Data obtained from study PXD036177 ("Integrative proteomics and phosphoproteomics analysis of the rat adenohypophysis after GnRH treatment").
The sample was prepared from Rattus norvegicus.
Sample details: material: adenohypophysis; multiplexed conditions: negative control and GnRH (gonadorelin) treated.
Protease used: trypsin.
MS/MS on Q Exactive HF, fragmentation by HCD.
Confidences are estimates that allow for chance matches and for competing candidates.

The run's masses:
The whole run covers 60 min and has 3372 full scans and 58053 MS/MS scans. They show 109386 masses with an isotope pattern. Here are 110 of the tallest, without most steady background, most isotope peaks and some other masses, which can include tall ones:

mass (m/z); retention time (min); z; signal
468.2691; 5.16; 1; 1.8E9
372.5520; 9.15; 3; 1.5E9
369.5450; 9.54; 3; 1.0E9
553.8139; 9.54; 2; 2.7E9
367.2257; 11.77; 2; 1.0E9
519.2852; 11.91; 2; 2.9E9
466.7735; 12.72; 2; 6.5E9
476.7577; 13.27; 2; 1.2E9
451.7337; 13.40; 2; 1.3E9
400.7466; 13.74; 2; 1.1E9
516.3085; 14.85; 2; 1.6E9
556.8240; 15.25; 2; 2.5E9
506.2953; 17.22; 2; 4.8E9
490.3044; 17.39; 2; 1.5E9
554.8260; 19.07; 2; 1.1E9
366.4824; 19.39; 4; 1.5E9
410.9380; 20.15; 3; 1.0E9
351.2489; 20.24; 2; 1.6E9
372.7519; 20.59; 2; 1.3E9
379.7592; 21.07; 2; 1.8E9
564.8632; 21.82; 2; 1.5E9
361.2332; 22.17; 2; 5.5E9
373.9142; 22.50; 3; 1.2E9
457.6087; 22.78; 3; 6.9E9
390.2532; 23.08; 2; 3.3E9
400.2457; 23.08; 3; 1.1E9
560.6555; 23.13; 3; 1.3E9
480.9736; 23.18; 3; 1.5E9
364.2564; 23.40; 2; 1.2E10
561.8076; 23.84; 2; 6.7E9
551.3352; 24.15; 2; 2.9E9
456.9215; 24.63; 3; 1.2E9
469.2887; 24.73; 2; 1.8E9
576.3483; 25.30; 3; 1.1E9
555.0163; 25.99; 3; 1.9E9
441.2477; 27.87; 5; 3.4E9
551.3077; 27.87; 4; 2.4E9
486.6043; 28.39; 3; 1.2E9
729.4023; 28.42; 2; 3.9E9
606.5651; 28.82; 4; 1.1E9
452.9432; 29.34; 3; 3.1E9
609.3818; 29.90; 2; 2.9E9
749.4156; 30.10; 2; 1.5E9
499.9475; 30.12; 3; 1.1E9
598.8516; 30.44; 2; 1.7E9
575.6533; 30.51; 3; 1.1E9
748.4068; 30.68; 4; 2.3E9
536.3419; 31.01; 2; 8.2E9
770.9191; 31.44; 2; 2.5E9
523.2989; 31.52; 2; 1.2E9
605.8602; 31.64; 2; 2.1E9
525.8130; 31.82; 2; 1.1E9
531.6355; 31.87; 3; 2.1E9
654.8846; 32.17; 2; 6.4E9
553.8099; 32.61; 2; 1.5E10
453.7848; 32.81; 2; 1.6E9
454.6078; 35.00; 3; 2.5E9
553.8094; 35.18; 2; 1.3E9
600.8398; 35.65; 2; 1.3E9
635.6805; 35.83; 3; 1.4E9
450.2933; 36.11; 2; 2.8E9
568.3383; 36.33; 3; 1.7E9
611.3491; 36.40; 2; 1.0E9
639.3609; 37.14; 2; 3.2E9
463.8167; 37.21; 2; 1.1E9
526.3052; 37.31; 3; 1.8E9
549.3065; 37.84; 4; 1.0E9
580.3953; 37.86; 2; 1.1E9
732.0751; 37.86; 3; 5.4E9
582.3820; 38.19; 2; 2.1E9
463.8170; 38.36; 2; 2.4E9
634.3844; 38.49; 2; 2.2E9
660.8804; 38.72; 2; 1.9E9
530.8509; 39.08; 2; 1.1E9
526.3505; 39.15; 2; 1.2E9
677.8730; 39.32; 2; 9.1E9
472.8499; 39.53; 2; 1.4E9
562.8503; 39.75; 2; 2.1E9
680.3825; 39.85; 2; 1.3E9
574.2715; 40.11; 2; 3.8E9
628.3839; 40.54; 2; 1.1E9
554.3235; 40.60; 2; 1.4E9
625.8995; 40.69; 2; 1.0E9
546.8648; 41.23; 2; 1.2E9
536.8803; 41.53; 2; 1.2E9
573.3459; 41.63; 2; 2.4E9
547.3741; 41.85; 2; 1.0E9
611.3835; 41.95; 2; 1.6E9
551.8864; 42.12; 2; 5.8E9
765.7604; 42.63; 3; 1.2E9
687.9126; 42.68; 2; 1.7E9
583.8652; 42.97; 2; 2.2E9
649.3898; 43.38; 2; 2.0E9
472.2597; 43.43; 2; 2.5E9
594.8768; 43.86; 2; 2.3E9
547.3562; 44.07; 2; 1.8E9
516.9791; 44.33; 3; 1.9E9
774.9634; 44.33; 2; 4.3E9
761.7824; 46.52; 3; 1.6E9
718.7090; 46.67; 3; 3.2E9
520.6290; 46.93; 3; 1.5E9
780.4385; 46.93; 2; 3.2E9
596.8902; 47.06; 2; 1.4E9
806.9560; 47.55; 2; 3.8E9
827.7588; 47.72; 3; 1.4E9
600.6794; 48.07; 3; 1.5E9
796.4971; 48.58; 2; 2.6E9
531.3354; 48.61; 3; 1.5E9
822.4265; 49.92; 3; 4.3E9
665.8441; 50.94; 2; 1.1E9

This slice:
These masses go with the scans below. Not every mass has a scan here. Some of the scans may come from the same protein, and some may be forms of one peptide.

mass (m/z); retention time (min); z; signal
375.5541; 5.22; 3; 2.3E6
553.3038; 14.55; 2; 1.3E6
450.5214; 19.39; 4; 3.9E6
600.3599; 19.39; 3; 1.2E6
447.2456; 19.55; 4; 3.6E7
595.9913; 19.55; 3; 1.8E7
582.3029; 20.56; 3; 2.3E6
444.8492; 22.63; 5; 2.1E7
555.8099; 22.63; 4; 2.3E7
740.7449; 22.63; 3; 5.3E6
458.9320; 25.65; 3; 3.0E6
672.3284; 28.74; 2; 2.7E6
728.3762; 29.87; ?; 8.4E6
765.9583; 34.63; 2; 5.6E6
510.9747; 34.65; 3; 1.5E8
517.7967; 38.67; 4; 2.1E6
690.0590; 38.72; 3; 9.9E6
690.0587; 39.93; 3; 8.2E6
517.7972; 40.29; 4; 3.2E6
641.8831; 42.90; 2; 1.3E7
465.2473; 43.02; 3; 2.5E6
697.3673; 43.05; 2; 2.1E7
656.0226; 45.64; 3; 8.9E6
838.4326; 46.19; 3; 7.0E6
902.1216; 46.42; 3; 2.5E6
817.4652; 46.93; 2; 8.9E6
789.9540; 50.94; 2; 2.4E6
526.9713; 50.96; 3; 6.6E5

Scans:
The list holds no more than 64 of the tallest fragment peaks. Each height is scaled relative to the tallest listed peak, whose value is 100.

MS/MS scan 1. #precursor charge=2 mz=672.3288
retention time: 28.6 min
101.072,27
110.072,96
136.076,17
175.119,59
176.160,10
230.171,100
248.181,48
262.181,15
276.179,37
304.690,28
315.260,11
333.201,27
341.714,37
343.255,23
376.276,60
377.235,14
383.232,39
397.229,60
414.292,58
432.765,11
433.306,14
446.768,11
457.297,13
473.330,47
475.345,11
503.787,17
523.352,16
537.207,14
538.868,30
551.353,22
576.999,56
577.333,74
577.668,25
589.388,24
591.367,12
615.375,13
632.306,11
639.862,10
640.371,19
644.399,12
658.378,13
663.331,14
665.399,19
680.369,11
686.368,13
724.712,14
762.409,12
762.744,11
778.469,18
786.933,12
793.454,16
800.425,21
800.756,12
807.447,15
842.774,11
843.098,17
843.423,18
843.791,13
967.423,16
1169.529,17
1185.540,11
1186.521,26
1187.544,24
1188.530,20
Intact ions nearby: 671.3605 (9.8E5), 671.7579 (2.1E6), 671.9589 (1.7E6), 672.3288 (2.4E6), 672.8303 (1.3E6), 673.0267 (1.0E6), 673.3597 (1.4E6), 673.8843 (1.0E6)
Interpretation: [TMT6plex]-FTISESC[Carbamidomethyl]DR
Confidence: 0.90
Labelled peaks:
y1: 175.119
tag ion: 230.171
b1: 377.235
y4: 537.207
b3: 591.367
precursor-18(2+): 663.331
b5: 807.447
y8: 967.423
b8: 1169.529

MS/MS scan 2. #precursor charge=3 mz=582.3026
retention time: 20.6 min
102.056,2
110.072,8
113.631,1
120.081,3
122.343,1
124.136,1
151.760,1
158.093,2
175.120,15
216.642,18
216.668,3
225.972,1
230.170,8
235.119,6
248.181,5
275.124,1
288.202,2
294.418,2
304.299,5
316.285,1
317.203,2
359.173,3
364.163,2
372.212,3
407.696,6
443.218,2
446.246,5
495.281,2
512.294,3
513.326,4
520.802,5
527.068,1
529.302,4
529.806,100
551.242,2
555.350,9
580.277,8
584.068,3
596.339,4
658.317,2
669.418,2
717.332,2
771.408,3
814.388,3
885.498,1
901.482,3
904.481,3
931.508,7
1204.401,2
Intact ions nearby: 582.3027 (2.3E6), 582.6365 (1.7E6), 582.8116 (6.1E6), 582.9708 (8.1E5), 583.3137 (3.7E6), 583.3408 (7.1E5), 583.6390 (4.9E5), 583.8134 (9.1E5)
Interpretation: [TMT6plex]-SPVVGFDPHHHMR
Confidence: 0.99
Labelled peaks:
imm H: 110.072
imm F: 120.081
y1-17: 158.093
y1: 175.120
tag ion: 230.170
b1: 317.203
y5(2+): 359.173
y6(2+): 407.696
y3: 443.218
b3: 513.326
y4: 580.277
b5: 669.418
y5: 717.332
y6: 814.388
b7: 931.508

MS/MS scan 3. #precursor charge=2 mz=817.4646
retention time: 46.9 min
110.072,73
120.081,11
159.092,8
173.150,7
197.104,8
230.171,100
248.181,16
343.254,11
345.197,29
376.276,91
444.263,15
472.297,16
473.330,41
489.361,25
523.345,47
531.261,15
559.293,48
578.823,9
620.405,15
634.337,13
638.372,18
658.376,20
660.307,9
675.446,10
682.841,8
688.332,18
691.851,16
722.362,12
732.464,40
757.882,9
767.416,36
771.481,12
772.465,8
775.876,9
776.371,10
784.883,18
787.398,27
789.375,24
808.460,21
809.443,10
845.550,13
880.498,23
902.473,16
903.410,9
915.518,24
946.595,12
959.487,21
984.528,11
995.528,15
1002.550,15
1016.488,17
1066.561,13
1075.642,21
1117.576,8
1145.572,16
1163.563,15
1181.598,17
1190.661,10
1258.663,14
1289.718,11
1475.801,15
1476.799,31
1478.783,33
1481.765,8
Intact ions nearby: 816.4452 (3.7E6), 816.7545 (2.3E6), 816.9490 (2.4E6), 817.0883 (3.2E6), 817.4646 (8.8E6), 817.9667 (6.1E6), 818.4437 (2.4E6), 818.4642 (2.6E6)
Interpretation: [TMT6plex]-DVDETIGWIK[TMT6plex]
Confidence: 0.99
Labelled peaks:
imm W: 159.092
tag ion: 230.171
b1: 345.197
y1: 376.276
b2: 444.263
y2: 489.361
b3: 559.293
y3: 675.446
b4: 688.332
y4: 732.464
b5: 789.375
precursor-18(2+): 808.460
y5: 845.550
b6: 902.473
y6: 946.595
b7: 959.487
y7: 1075.642
a8: 1117.576
b8: 1145.572
y8: 1190.661
b9: 1258.663
y9: 1289.718
Another precursor seems to contribute: [TMT6plex]-EGDEWGIFPK[TMT6plex]/2 at m/z 818.44, with y2 473.330, b3 531.261, b4 660.307, b6 903.410, b7 1016.488, b8 1163.563

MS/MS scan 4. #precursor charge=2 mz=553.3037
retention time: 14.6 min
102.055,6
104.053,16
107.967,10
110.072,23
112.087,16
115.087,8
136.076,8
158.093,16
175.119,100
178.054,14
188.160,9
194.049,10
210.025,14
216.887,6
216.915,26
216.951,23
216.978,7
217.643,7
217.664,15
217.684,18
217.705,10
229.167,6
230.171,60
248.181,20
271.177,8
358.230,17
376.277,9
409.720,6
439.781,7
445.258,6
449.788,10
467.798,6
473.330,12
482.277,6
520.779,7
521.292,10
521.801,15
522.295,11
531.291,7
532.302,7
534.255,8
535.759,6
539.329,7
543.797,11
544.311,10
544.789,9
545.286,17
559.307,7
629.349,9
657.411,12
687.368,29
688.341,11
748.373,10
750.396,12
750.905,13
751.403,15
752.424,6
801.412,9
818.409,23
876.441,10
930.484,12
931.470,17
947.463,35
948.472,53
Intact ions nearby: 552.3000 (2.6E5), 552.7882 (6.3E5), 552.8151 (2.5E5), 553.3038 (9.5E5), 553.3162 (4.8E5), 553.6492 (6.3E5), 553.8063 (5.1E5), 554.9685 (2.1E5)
Interpretation: [TMT6plex]-QSNQMLR
Confidence: 0.95
Labelled peaks:
imm M: 104.053
imm R-17: 112.087
y1-17: 158.093
y1: 175.119
tag ion: 230.171
y2-17: 271.177
b1: 358.230
b2: 445.258
precursor-17(2+): 544.789
b3: 559.307
b4: 687.368
y6: 748.373
b5: 818.409
b6: 931.470

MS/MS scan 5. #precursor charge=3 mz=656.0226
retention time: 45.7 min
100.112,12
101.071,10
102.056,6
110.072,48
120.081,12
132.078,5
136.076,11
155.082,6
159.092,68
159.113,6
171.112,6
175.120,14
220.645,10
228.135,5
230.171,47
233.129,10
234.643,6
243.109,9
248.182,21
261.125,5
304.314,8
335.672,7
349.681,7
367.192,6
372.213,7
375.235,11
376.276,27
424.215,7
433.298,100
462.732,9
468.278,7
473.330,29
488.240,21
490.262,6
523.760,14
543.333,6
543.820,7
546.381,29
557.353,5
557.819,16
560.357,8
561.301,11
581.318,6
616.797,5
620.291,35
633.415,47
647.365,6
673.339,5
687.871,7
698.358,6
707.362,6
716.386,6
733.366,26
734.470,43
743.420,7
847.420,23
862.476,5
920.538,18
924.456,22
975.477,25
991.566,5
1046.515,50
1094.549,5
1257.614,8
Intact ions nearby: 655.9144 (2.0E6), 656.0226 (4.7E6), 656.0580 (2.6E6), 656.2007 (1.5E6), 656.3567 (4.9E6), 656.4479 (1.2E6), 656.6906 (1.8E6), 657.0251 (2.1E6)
Interpretation: [TMT6plex]-C[Carbamidomethyl]TELNQAWTSLGK[TMT6plex]
Confidence: 0.99
Labelled peaks:
imm Q: 101.071
imm E: 102.056
imm W: 159.092
internal LG: 171.112
internal LN: 228.135
tag ion: 230.171
internal NQ: 243.109
y1: 376.276
y2: 433.298
y3: 546.381
b3: 620.291
y4: 633.415
b5: 847.420
y6: 920.538
b6: 975.477
b7: 1046.515

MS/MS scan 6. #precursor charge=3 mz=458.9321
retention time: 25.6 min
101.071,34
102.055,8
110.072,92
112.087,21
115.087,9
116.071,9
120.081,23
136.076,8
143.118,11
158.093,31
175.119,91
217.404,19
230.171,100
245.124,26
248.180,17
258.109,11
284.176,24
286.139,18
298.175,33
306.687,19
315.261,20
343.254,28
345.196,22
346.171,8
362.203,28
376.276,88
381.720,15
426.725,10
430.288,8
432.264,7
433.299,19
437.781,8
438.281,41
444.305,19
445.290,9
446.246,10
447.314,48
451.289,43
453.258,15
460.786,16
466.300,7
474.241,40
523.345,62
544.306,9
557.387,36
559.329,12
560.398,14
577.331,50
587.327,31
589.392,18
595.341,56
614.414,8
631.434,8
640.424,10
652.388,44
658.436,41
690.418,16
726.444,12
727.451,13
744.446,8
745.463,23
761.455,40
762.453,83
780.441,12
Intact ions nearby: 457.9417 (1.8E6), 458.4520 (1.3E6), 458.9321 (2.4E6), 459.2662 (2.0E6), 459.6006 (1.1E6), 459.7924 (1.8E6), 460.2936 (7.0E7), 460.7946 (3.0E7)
Interpretation: [TMT6plex]-LN[Deamidated]HQEFK[TMT6plex]
Confidence: 0.95
Labelled peaks:
imm Q: 101.071
imm E: 102.055
imm H: 110.072
imm F: 120.081
tag ion: 230.171
b3(2+): 298.175
a1: 315.261
b1: 343.254
b4(2+): 362.203
y1: 376.276
y4-18(2+): 381.720
b5(2+): 426.725
a2: 430.288
precursor-17(3+): 453.258
y2: 523.345
b3-18: 577.331
b3: 595.341
y3: 652.388
y4: 780.441

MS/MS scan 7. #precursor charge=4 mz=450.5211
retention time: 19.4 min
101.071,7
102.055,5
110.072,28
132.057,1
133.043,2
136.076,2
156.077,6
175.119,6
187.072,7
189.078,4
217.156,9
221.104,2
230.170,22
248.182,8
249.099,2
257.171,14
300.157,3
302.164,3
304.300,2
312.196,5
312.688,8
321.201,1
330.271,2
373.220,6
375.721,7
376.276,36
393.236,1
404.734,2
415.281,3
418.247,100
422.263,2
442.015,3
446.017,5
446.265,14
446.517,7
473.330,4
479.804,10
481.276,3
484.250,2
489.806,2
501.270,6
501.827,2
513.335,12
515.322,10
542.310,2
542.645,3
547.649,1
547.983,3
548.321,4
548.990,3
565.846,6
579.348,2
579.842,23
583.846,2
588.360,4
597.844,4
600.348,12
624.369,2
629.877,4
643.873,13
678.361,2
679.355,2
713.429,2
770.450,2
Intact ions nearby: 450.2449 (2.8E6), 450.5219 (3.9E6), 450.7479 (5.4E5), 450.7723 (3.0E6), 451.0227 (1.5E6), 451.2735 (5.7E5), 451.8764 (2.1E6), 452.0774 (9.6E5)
Interpretation: [TMT6plex]-LK[TMT6plex]EEAEQHK[TMT6plex]
Confidence: 0.99
Labelled peaks:
imm Q: 101.071
imm E: 102.055
imm H: 110.072
tag ion: 230.170
y2(2+): 257.171
y3-17(2+): 312.688
y3(2+): 321.201
y1: 376.276
b3(2+): 415.281
precursor-18(4+): 446.017
precursor-17(4+): 446.265
precursor-17(4+) 13C: 446.517
b4(2+): 479.804
y2: 513.335
b5(2+): 515.322
b6(2+): 579.842
y3-17: 624.369
b7(2+): 643.873

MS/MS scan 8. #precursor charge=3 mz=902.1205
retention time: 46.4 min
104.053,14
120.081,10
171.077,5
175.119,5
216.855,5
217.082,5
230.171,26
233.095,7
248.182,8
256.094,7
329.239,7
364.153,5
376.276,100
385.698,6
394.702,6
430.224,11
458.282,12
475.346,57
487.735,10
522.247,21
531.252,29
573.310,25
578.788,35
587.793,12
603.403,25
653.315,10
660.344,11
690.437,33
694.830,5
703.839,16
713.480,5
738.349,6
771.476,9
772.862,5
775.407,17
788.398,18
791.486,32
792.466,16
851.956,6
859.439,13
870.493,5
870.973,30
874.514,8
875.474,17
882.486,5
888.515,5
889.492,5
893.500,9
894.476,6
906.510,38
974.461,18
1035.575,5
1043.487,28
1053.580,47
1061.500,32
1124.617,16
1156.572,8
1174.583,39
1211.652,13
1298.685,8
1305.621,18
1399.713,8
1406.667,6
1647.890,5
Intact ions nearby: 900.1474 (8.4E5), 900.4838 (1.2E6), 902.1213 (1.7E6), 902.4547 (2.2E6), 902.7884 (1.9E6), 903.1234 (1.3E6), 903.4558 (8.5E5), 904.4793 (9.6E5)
Interpretation: [TMT6plex]-DLN[Deamidated]SQADSLMTSSAFDTSQVK[TMT6plex]
Confidence: 0.99
Labelled peaks:
imm M: 104.053
imm F: 120.081
internal DT: 217.082
tag ion: 230.171
internal MT: 233.095
internal FDT: 364.153
y1: 376.276
b2: 458.282
y2: 475.346
b3: 573.310
y3: 603.403
b4: 660.344
y4: 690.437
b5: 788.398
y5: 791.486
b6: 859.439
y6-17: 889.492
y6: 906.510
b7: 974.461
y7-18: 1035.575
b8-18: 1043.487
y7: 1053.580
b8: 1061.500
y8: 1124.617
b9-18: 1156.572
b9: 1174.583
y9: 1211.652
y10: 1298.685
b10: 1305.621
b11: 1406.667

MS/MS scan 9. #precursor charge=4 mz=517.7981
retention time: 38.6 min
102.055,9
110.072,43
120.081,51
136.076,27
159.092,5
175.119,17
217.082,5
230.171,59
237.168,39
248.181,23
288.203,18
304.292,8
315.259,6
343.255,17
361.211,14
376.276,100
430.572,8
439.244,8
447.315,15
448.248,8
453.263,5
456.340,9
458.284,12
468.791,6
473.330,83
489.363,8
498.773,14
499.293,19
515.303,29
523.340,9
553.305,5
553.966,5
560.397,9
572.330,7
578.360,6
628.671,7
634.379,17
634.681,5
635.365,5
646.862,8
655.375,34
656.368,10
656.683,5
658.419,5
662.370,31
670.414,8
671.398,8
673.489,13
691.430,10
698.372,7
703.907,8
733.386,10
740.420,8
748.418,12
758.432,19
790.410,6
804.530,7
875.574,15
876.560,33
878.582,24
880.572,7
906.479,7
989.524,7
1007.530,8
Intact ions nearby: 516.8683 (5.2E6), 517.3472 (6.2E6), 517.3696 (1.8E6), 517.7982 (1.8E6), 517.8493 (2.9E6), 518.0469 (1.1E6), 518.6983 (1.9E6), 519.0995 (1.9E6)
Interpretation: [TMT6plex]-LDGFPPGRPSPDNLK[TMT6plex]
Confidence: 0.99
Labelled peaks:
imm F: 120.081
tag ion: 230.171
a1: 315.259
b1: 343.255
y1: 376.276
b2: 458.284
y2: 489.363
b3: 515.303
a4: 634.379
y10-17(2+): 646.862
y10(2+): 655.375
b4: 662.370
y11(2+): 703.907
b12(2+): 733.386
b13(2+): 790.410

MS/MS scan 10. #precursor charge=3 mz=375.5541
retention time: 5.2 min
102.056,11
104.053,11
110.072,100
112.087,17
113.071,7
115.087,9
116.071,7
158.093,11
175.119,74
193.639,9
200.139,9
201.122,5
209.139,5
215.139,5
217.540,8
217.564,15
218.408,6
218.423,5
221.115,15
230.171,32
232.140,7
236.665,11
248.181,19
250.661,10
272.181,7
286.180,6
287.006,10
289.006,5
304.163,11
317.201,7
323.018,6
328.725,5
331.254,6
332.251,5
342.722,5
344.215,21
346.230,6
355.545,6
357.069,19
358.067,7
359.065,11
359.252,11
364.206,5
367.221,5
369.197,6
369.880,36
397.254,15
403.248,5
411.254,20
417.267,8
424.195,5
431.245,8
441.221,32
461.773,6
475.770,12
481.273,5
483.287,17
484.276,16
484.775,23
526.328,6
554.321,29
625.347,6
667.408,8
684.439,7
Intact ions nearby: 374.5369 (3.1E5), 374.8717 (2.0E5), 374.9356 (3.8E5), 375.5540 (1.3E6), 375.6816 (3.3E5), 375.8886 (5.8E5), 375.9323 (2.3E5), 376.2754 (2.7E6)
Interpretation: [TMT6plex]-RNALHER
Confidence: 0.99
Labelled peaks:
imm E: 102.056
imm H: 110.072
imm R-17: 112.087
y1-17: 158.093
y1: 175.119
b1(2+): 193.639
y3(2+): 221.115
tag ion: 230.171
b2(2+): 250.661
b3(2+): 286.180
y2: 304.163
b4(2+): 342.722
precursor-17(3+): 369.880
b5(2+): 411.254
y3-17: 424.195
y3: 441.221
b6(2+): 475.770
b2-17: 483.287
b3-17: 554.321
y5: 625.347
b4-17: 667.408
b4: 684.439

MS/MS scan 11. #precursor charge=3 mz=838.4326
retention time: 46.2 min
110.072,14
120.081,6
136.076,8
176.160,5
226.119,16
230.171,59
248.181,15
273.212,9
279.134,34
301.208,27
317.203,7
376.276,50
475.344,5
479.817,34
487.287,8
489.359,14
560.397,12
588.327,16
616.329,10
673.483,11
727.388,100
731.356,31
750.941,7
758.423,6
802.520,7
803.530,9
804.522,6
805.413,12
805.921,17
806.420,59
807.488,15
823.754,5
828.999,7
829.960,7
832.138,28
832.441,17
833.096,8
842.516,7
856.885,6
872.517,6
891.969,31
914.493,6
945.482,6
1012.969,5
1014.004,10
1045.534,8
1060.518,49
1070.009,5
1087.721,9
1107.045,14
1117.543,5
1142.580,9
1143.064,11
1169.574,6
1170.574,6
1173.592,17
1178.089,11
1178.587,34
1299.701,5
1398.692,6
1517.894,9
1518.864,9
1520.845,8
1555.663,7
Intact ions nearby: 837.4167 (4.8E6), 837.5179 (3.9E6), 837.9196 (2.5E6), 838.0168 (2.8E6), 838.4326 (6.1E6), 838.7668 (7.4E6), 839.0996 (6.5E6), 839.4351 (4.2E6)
Interpretation: [TMT6plex]-AWEDTLDGYC[Carbamidomethyl]DRELAIK[TMT6plex]
Confidence: 0.99
Labelled peaks:
imm Y: 136.076
tag ion: 230.171
a1: 273.212
b1: 301.208
y1: 376.276
y6(2+): 479.817
b2: 487.287
y2: 489.359
y3: 560.397
b3: 616.329
y4: 673.483
y10(2+): 727.388
b4: 731.356
y5: 802.520
y13(2+): 891.969
b6: 945.482
b15(2+): 1012.969
y15(2+): 1014.004
b7: 1060.518
y16(2+): 1107.045
b8: 1117.543
b11: 1555.663

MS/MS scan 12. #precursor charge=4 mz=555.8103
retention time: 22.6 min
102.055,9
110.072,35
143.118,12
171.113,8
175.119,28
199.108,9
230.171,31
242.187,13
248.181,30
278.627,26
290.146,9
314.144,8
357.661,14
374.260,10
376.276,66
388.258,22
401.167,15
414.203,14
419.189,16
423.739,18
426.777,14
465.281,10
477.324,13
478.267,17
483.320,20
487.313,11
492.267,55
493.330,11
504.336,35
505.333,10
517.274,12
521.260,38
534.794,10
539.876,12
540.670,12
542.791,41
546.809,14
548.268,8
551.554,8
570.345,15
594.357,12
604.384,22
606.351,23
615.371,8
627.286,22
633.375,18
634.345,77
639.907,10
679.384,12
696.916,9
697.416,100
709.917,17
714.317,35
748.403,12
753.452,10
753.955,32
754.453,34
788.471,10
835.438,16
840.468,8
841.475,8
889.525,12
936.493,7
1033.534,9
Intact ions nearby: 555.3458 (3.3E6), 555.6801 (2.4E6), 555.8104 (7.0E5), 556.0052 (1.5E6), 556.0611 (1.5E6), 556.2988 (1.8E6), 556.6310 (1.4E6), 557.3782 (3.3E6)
Interpretation: [TMT6plex]-K[TMT6plex]HQLLEADISAHEDR
Confidence: 0.99
Labelled peaks:
imm E: 102.055
imm H: 110.072
y1: 175.119
tag ion: 230.171
y4(2+): 278.627
y2: 290.146
y5(2+): 314.144
y6(2+): 357.661
y7(2+): 414.203
y3: 419.189
b3(2+): 426.777
b8(3+): 465.281
b4(2+): 483.320
precursor-17(4+): 551.554
b6(2+): 604.384
y5: 627.286
b7(2+): 639.907
b8(2+): 697.416
y6: 714.317
b9(2+): 753.955
b9(2+) 13C: 754.453
b10-18(2+): 788.471

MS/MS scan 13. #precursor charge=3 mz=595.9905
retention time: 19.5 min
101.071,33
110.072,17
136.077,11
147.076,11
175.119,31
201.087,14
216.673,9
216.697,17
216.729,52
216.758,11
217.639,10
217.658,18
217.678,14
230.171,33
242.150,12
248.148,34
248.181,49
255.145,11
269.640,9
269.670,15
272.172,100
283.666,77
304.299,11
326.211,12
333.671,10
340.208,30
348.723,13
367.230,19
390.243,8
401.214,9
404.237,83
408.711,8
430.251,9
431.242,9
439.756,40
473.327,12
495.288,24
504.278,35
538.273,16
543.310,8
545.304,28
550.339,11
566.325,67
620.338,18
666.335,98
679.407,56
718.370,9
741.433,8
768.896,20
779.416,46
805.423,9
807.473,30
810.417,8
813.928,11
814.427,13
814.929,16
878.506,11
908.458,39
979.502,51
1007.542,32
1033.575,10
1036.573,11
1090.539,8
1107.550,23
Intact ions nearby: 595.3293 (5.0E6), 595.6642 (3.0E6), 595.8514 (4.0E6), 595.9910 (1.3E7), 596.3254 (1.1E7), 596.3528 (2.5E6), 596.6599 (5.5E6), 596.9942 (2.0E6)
Interpretation: [TMT6plex]-HQALQAEIAGHEPR
Confidence: 0.99
Labelled peaks:
imm Q: 101.071
imm H: 110.072
y1: 175.119
internal AE: 201.087
tag ion: 230.171
internal LQ: 242.150
b2(2+): 248.148
y2-17: 255.145
y4(2+): 269.640
y2: 272.172
b3(2+): 283.666
y6(2+): 333.671
b4(2+): 340.208
b1: 367.230
y3: 401.214
b5(2+): 404.237
b6-17(2+): 431.242
b6(2+): 439.756
b2: 495.288
b7(2+): 504.278
y4: 538.273
b3: 566.325
y6: 666.335
b4: 679.407
y7: 779.416
b5: 807.473
b6: 878.506
y8: 908.458
y9: 979.502
b7: 1007.542
y10: 1107.550

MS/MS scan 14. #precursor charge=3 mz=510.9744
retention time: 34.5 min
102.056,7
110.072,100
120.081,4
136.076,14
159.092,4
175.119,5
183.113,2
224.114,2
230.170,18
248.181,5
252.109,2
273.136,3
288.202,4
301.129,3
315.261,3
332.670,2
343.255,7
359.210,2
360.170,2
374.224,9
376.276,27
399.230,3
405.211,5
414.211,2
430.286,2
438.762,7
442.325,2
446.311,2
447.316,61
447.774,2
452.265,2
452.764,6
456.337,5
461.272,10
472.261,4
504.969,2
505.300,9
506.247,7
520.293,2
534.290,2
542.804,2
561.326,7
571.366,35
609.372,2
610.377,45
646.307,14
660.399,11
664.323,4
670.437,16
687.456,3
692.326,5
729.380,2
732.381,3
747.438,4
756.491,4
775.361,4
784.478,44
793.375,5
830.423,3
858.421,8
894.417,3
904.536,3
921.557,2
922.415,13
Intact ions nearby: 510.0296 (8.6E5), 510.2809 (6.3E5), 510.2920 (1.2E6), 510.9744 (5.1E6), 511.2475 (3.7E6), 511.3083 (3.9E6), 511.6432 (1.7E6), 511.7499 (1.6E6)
Interpretation: [TMT6plex]-LIDVNHYAK[TMT6plex]
Confidence: 0.99
Labelled peaks:
imm H: 110.072
imm Y: 136.076
internal NH-28: 224.114
tag ion: 230.170
internal NH: 252.109
internal HY-28: 273.136
internal HY: 301.129
a1: 315.261
b1: 343.255
y4(2+): 374.224
y1: 376.276
y2-17: 430.286
y2: 447.316
b6-18(2+): 452.265
b6-17(2+): 452.764
b2: 456.337
b6(2+): 461.272
y6-17(2+): 472.261
precursor-18(3+): 504.969
precursor-17(3+): 505.300
b7-17(2+): 534.290
b7(2+): 542.804
b3: 571.366
y3: 610.377
b4: 670.437
y4: 747.438
b5: 784.478

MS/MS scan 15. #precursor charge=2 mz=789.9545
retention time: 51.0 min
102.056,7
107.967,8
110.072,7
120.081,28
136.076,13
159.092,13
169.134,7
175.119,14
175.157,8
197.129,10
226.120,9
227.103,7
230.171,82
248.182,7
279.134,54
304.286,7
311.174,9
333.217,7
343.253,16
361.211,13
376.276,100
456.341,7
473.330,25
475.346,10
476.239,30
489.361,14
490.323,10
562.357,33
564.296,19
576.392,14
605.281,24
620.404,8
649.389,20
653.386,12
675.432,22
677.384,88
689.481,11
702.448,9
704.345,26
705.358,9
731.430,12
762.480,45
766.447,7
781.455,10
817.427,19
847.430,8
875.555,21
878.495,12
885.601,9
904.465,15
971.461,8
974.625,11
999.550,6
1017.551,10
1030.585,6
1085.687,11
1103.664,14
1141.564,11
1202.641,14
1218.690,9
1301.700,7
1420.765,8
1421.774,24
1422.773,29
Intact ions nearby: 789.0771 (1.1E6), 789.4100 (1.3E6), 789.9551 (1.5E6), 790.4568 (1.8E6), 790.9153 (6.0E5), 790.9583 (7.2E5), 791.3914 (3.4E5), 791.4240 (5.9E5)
Interpretation: [TMT6plex]-MN[Deamidated]EVISLWK[TMT6plex]
Confidence: 0.99
Labelled peaks:
imm E: 102.056
imm W: 159.092
tag ion: 230.171
a1: 333.217
b1: 361.211
y1: 376.276
b2: 476.239
y2: 562.357
b3: 605.281
y3: 675.432
b4: 704.345
y4: 762.480
b5: 817.427
y5: 875.555
b6: 904.465
y6: 974.625
b7-18: 999.550
b7: 1017.551
y7: 1103.664
y8: 1218.690

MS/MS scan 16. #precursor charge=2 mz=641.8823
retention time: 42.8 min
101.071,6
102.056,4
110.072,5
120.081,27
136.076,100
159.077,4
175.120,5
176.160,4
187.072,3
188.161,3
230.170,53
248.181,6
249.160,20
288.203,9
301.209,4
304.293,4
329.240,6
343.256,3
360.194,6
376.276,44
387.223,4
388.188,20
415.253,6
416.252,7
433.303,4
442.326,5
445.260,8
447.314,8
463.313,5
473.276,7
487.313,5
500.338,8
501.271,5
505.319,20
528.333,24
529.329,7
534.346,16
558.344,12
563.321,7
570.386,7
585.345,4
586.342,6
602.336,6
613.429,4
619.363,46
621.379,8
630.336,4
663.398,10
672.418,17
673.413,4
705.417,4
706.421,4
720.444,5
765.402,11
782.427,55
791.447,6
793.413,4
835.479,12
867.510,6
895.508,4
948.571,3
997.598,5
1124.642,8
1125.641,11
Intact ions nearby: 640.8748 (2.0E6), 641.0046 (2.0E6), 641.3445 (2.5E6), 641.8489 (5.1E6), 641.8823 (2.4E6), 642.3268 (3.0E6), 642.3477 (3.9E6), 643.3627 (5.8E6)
Interpretation: [TMT6plex]-WFVSTGK[TMT6plex]
Confidence: 0.99
Labelled peaks:
imm F: 120.081
tag ion: 230.170
y1: 376.276
b1: 416.252
y2: 433.303
y3: 534.346
b2: 563.321
y4: 621.379
y5: 720.444
y6: 867.510

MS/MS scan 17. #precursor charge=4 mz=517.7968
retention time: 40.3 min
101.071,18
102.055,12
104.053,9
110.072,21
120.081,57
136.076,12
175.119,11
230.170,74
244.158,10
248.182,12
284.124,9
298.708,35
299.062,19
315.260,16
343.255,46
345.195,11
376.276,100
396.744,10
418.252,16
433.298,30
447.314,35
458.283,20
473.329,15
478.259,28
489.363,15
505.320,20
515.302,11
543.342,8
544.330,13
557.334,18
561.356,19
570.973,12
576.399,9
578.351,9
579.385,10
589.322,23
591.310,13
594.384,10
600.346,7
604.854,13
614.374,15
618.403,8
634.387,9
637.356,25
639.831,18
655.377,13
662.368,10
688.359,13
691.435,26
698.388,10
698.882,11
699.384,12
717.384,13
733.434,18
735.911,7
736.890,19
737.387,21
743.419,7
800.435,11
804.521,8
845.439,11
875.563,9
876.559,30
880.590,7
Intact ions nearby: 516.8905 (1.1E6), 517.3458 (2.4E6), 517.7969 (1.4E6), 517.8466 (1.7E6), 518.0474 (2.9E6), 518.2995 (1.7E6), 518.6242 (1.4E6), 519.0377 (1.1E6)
Same precursor as scan 9, but 2 min later. The peaks in common include scan 9's b1, b2, b3, b4, y1, y2 and y10(2+).
Interpretation: [TMT6plex]-LDGFPPGRPSPDNLK[TMT6plex]
Confidence: 0.99
Labelled peaks:
imm F: 120.081
tag ion: 230.170
a1: 315.260
b1: 343.255
y1: 376.276
b2: 458.283
y2: 489.363
b3: 515.302
y10(2+): 655.377
b4: 662.368

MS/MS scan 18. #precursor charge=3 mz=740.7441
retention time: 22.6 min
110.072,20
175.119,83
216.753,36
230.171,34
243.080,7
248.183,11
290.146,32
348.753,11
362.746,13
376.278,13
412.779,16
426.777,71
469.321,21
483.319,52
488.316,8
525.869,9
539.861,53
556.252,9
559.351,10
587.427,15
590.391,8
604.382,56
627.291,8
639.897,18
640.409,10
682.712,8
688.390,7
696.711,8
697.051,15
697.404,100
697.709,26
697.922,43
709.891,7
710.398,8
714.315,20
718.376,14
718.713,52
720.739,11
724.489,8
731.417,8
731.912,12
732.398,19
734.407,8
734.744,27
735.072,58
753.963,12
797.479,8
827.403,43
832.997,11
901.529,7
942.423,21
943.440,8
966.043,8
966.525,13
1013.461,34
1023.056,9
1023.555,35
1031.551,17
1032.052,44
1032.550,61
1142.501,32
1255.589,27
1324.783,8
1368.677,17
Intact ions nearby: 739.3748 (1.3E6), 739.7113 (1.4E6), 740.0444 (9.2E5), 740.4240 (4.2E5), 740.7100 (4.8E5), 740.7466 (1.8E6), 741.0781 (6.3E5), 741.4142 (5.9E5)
The same neutral mass as scan 12, in a different charge state and at about the same time. The peaks in common include that scan's b6(2+), b7(2+), b8(2+), b9(2+), y1, y2, y5 and y6.
Interpretation: [TMT6plex]-K[TMT6plex]HQLLEADISAHEDR
Confidence: 0.99
Labelled peaks:
imm H: 110.072
y1: 175.119
tag ion: 230.171
y2: 290.146
b2(2+): 362.746
b3(2+): 426.777
b4(2+): 483.319
b5(2+): 539.861
y4: 556.252
b1: 587.427
b6(2+): 604.382
y5: 627.291
b7(2+): 639.897
b8(2+): 697.404
y6: 714.315
b2: 724.489
precursor-18(3+): 734.744
precursor-17(3+): 735.072
b9(2+): 753.963
b10(2+): 797.479
y7: 827.403
b11(2+): 832.997
b12(2+): 901.529
y8: 942.423
b13(2+): 966.043
y9: 1013.461
b14(2+): 1023.555
y10: 1142.501
y11: 1255.589
y12: 1368.677

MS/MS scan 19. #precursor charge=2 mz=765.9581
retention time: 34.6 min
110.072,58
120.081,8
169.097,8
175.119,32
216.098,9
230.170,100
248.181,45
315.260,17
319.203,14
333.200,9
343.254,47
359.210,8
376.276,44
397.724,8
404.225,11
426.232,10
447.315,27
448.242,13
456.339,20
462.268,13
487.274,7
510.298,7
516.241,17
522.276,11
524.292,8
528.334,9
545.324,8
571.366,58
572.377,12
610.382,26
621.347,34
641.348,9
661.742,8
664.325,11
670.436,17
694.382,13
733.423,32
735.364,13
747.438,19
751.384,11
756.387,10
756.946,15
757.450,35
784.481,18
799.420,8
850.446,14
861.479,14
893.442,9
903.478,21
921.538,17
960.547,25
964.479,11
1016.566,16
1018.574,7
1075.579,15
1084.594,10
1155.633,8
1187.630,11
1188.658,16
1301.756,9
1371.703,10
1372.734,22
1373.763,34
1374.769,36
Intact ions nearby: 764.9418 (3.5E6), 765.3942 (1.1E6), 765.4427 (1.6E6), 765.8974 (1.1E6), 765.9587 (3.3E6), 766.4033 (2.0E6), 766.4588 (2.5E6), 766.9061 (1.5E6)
The same neutral mass as scan 14, in a different charge state and at about the same time. Shared peaks include scan 14's b2, b3, b4, b5, y1, y2, y3 and y4.
Interpretation: [TMT6plex]-LIDVNHYAK[TMT6plex]
Confidence: 0.99
Labelled peaks:
imm H: 110.072
tag ion: 230.170
a1: 315.260
b1: 343.254
y1: 376.276
y2: 447.315
b2: 456.339
b3: 571.366
y3: 610.382
b4: 670.436
y4: 747.438
precursor-18(2+): 756.946
precursor-17(2+): 757.450
b5: 784.481
y5: 861.479
b6: 921.538
y6: 960.547
y7: 1075.579
b7: 1084.594
b8: 1155.633
y8: 1188.658

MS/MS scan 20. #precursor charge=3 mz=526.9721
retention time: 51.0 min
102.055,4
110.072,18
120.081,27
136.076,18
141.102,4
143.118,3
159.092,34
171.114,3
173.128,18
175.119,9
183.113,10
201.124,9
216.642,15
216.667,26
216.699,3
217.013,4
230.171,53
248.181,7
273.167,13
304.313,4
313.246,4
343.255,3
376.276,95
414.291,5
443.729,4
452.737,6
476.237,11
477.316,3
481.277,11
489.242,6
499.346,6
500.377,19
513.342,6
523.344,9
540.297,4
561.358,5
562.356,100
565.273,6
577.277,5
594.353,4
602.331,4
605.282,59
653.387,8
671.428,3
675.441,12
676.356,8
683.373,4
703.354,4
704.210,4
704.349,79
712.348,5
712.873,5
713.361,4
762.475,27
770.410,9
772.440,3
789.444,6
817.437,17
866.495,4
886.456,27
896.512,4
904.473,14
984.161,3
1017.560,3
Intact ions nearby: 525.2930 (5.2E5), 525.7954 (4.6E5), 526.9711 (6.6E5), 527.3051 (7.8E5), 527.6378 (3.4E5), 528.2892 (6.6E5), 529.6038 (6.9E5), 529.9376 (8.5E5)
Same neutral mass as scan 15, at another charge and at about the same time. Recurring here: that scan's b4, b5, b6, b7, y1, y2, y3 and y4.
Interpretation: [TMT6plex]-MN[Deamidated]EVISLWK[TMT6plex]
Confidence: 0.98
Labelled peaks:
imm E: 102.055
imm W: 159.092
internal IS-28: 173.128
internal IS-18: 183.113
internal IS: 201.124
tag ion: 230.171
y2-17(2+): 273.167
y1: 376.276
b2: 476.237
y2: 562.356
b3: 605.282
y3: 675.441
a4: 676.356
b4: 704.349
y4: 762.475
a5: 789.444
b5: 817.437
b6-18: 886.456
b6: 904.473
b7: 1017.560

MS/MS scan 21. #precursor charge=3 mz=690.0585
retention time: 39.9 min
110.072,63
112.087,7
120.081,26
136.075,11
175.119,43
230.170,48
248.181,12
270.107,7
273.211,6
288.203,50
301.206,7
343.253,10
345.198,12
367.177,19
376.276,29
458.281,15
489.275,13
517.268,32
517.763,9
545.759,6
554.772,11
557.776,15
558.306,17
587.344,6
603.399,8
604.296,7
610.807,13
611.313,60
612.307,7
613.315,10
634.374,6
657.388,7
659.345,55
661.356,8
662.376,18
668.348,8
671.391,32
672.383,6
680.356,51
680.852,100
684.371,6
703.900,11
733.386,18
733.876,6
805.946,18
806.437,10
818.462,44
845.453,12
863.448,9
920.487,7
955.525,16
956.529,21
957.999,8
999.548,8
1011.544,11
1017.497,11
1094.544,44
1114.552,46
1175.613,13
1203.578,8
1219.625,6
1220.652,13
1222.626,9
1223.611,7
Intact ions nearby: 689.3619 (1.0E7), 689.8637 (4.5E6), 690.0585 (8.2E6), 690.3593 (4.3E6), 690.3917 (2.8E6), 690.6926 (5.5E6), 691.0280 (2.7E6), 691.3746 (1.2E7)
Same neutral mass as scan 17, at another charge and at about the same time. The peaks in common include scan 17's b1, b2, b4 and y1.
Interpretation: [TMT6plex]-LDGFPPGRPSPDNLK[TMT6plex]
Confidence: 0.90
Labelled peaks:
imm R-17: 112.087
imm F: 120.081
tag ion: 230.170
b1: 343.253
y1: 376.276
b2: 458.281
y3: 603.399
a4: 634.374
b4: 662.376
precursor-17(3+): 684.371
y11(2+): 703.900
b12(2+): 733.386
y13(2+): 805.946
y14(2+): 863.448

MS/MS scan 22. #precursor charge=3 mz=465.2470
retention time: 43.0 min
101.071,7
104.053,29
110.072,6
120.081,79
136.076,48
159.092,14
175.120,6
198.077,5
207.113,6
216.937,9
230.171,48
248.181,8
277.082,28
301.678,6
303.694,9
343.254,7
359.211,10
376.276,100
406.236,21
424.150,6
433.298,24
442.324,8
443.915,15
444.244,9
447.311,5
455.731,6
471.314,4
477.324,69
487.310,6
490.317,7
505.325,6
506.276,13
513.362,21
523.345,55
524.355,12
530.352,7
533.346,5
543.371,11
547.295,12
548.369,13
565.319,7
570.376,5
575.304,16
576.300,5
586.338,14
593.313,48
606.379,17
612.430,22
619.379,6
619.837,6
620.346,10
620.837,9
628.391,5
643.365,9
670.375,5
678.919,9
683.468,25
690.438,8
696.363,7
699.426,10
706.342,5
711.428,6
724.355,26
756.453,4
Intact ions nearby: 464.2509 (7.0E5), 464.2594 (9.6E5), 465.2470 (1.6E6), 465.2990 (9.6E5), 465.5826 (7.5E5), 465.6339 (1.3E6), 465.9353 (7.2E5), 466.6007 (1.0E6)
Interpretation: [TMT6plex]-EFSMM[Oxidation]FK[TMT6plex]
Confidence: 0.99
Labelled peaks:
imm M: 104.053
imm F: 120.081
tag ion: 230.171
b1: 359.211
y1: 376.276
precursor-64(3+): 443.915
b2: 506.276
y2: 523.345
a3: 565.319
b3-18: 575.304
b3: 593.313
y3-64: 606.379
y3: 670.375
a4: 696.363
b4-18: 706.342
b4: 724.355

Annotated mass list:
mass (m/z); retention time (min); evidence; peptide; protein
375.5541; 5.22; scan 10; [TMT6plex]-RNALHER; Sptan1
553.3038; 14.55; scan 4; [TMT6plex]-QSNQMLR; Ikbkg
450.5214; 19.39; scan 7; [TMT6plex]-LK[TMT6plex]EEAEQHK[TMT6plex]; Ikbkg
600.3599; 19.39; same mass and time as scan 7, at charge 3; [TMT6plex]-LK[TMT6plex]EEAEQHK[TMT6plex]; Ikbkg
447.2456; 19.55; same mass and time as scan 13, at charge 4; [TMT6plex]-HQALQAEIAGHEPR; Sptan1
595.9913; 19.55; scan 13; [TMT6plex]-HQALQAEIAGHEPR; Sptan1
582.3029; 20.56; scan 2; [TMT6plex]-SPVVGFDPHHHMR; Tle4
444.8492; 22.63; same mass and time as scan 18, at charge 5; [TMT6plex]-K[TMT6plex]HQLLEADISAHEDR; Sptan1
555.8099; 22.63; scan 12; [TMT6plex]-K[TMT6plex]HQLLEADISAHEDR; Sptan1
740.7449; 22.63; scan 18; [TMT6plex]-K[TMT6plex]HQLLEADISAHEDR; Sptan1
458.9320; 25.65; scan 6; [TMT6plex]-LN[Deamidated]HQEFK[TMT6plex]; Sptan1
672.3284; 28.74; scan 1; [TMT6plex]-FTISESC[Carbamidomethyl]DR; Tle4
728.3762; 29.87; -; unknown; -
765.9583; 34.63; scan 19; [TMT6plex]-LIDVNHYAK[TMT6plex]; Sptan1
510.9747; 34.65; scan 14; [TMT6plex]-LIDVNHYAK[TMT6plex]; Sptan1
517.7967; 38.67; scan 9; [TMT6plex]-LDGFPPGRPSPDNLK[TMT6plex]; Ecm1
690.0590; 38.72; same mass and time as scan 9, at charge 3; [TMT6plex]-LDGFPPGRPSPDNLK[TMT6plex]; Ecm1
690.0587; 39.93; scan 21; [TMT6plex]-LDGFPPGRPSPDNLK[TMT6plex]; Ecm1
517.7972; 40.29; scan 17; [TMT6plex]-LDGFPPGRPSPDNLK[TMT6plex]; Ecm1
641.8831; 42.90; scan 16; [TMT6plex]-WFVSTGK[TMT6plex]; Tle4
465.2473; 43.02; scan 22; [TMT6plex]-EFSMM[Oxidation]FK[TMT6plex]; Sptan1
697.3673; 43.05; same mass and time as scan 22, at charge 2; [TMT6plex]-EFSMM[Oxidation]FK[TMT6plex]; Sptan1
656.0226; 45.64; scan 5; [TMT6plex]-C[Carbamidomethyl]TELNQAWTSLGK[TMT6plex]; Sptan1
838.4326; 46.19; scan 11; [TMT6plex]-AWEDTLDGYC[Carbamidomethyl]DRELAIK[TMT6plex]; Ecm1
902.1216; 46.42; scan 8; [TMT6plex]-DLN[Deamidated]SQADSLMTSSAFDTSQVK[TMT6plex]; Sptan1
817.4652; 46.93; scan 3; [TMT6plex]-DVDETIGWIK[TMT6plex]; Sptan1
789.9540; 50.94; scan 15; [TMT6plex]-MN[Deamidated]EVISLWK[TMT6plex]; Sptan1
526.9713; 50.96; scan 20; [TMT6plex]-MN[Deamidated]EVISLWK[TMT6plex]; Sptan1

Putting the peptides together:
- Scans 1, 2 and 16: 3 peptides of TLE family member 4, transcriptional corepressor (Tle4, F1M0E7). These scans cover residues 26-34, 420-432 and 716-722 of its 774 residues.
- Scans 3, 5, 6, 8, 10, 12, 13, 14, 15, 18, 19, 20 and 22: 10 peptides of Spectrin alpha chain, non-erythrocytic 1 (Sptan1, P16086). These scans cover residues 263-272, 555-561, 638-646, 653-661, 826-839, 1314-1326, 1699-1713, 1716-1736, 2327-2333 and 2343-2349 of its 2472 residues.
- Scans 4 and 7: 2 peptides of NF-kappa-B essential modulator (Ikbkg, Q6TMG5). These scans cover residues 67-73 and 277-285 of its 412 residues.
- Scans 9, 11, 17 and 21: 2 peptides of Extracellular matrix protein 1 (Ecm1, Q62894). These scans cover residues 186-200 and 383-399 of its 562 residues.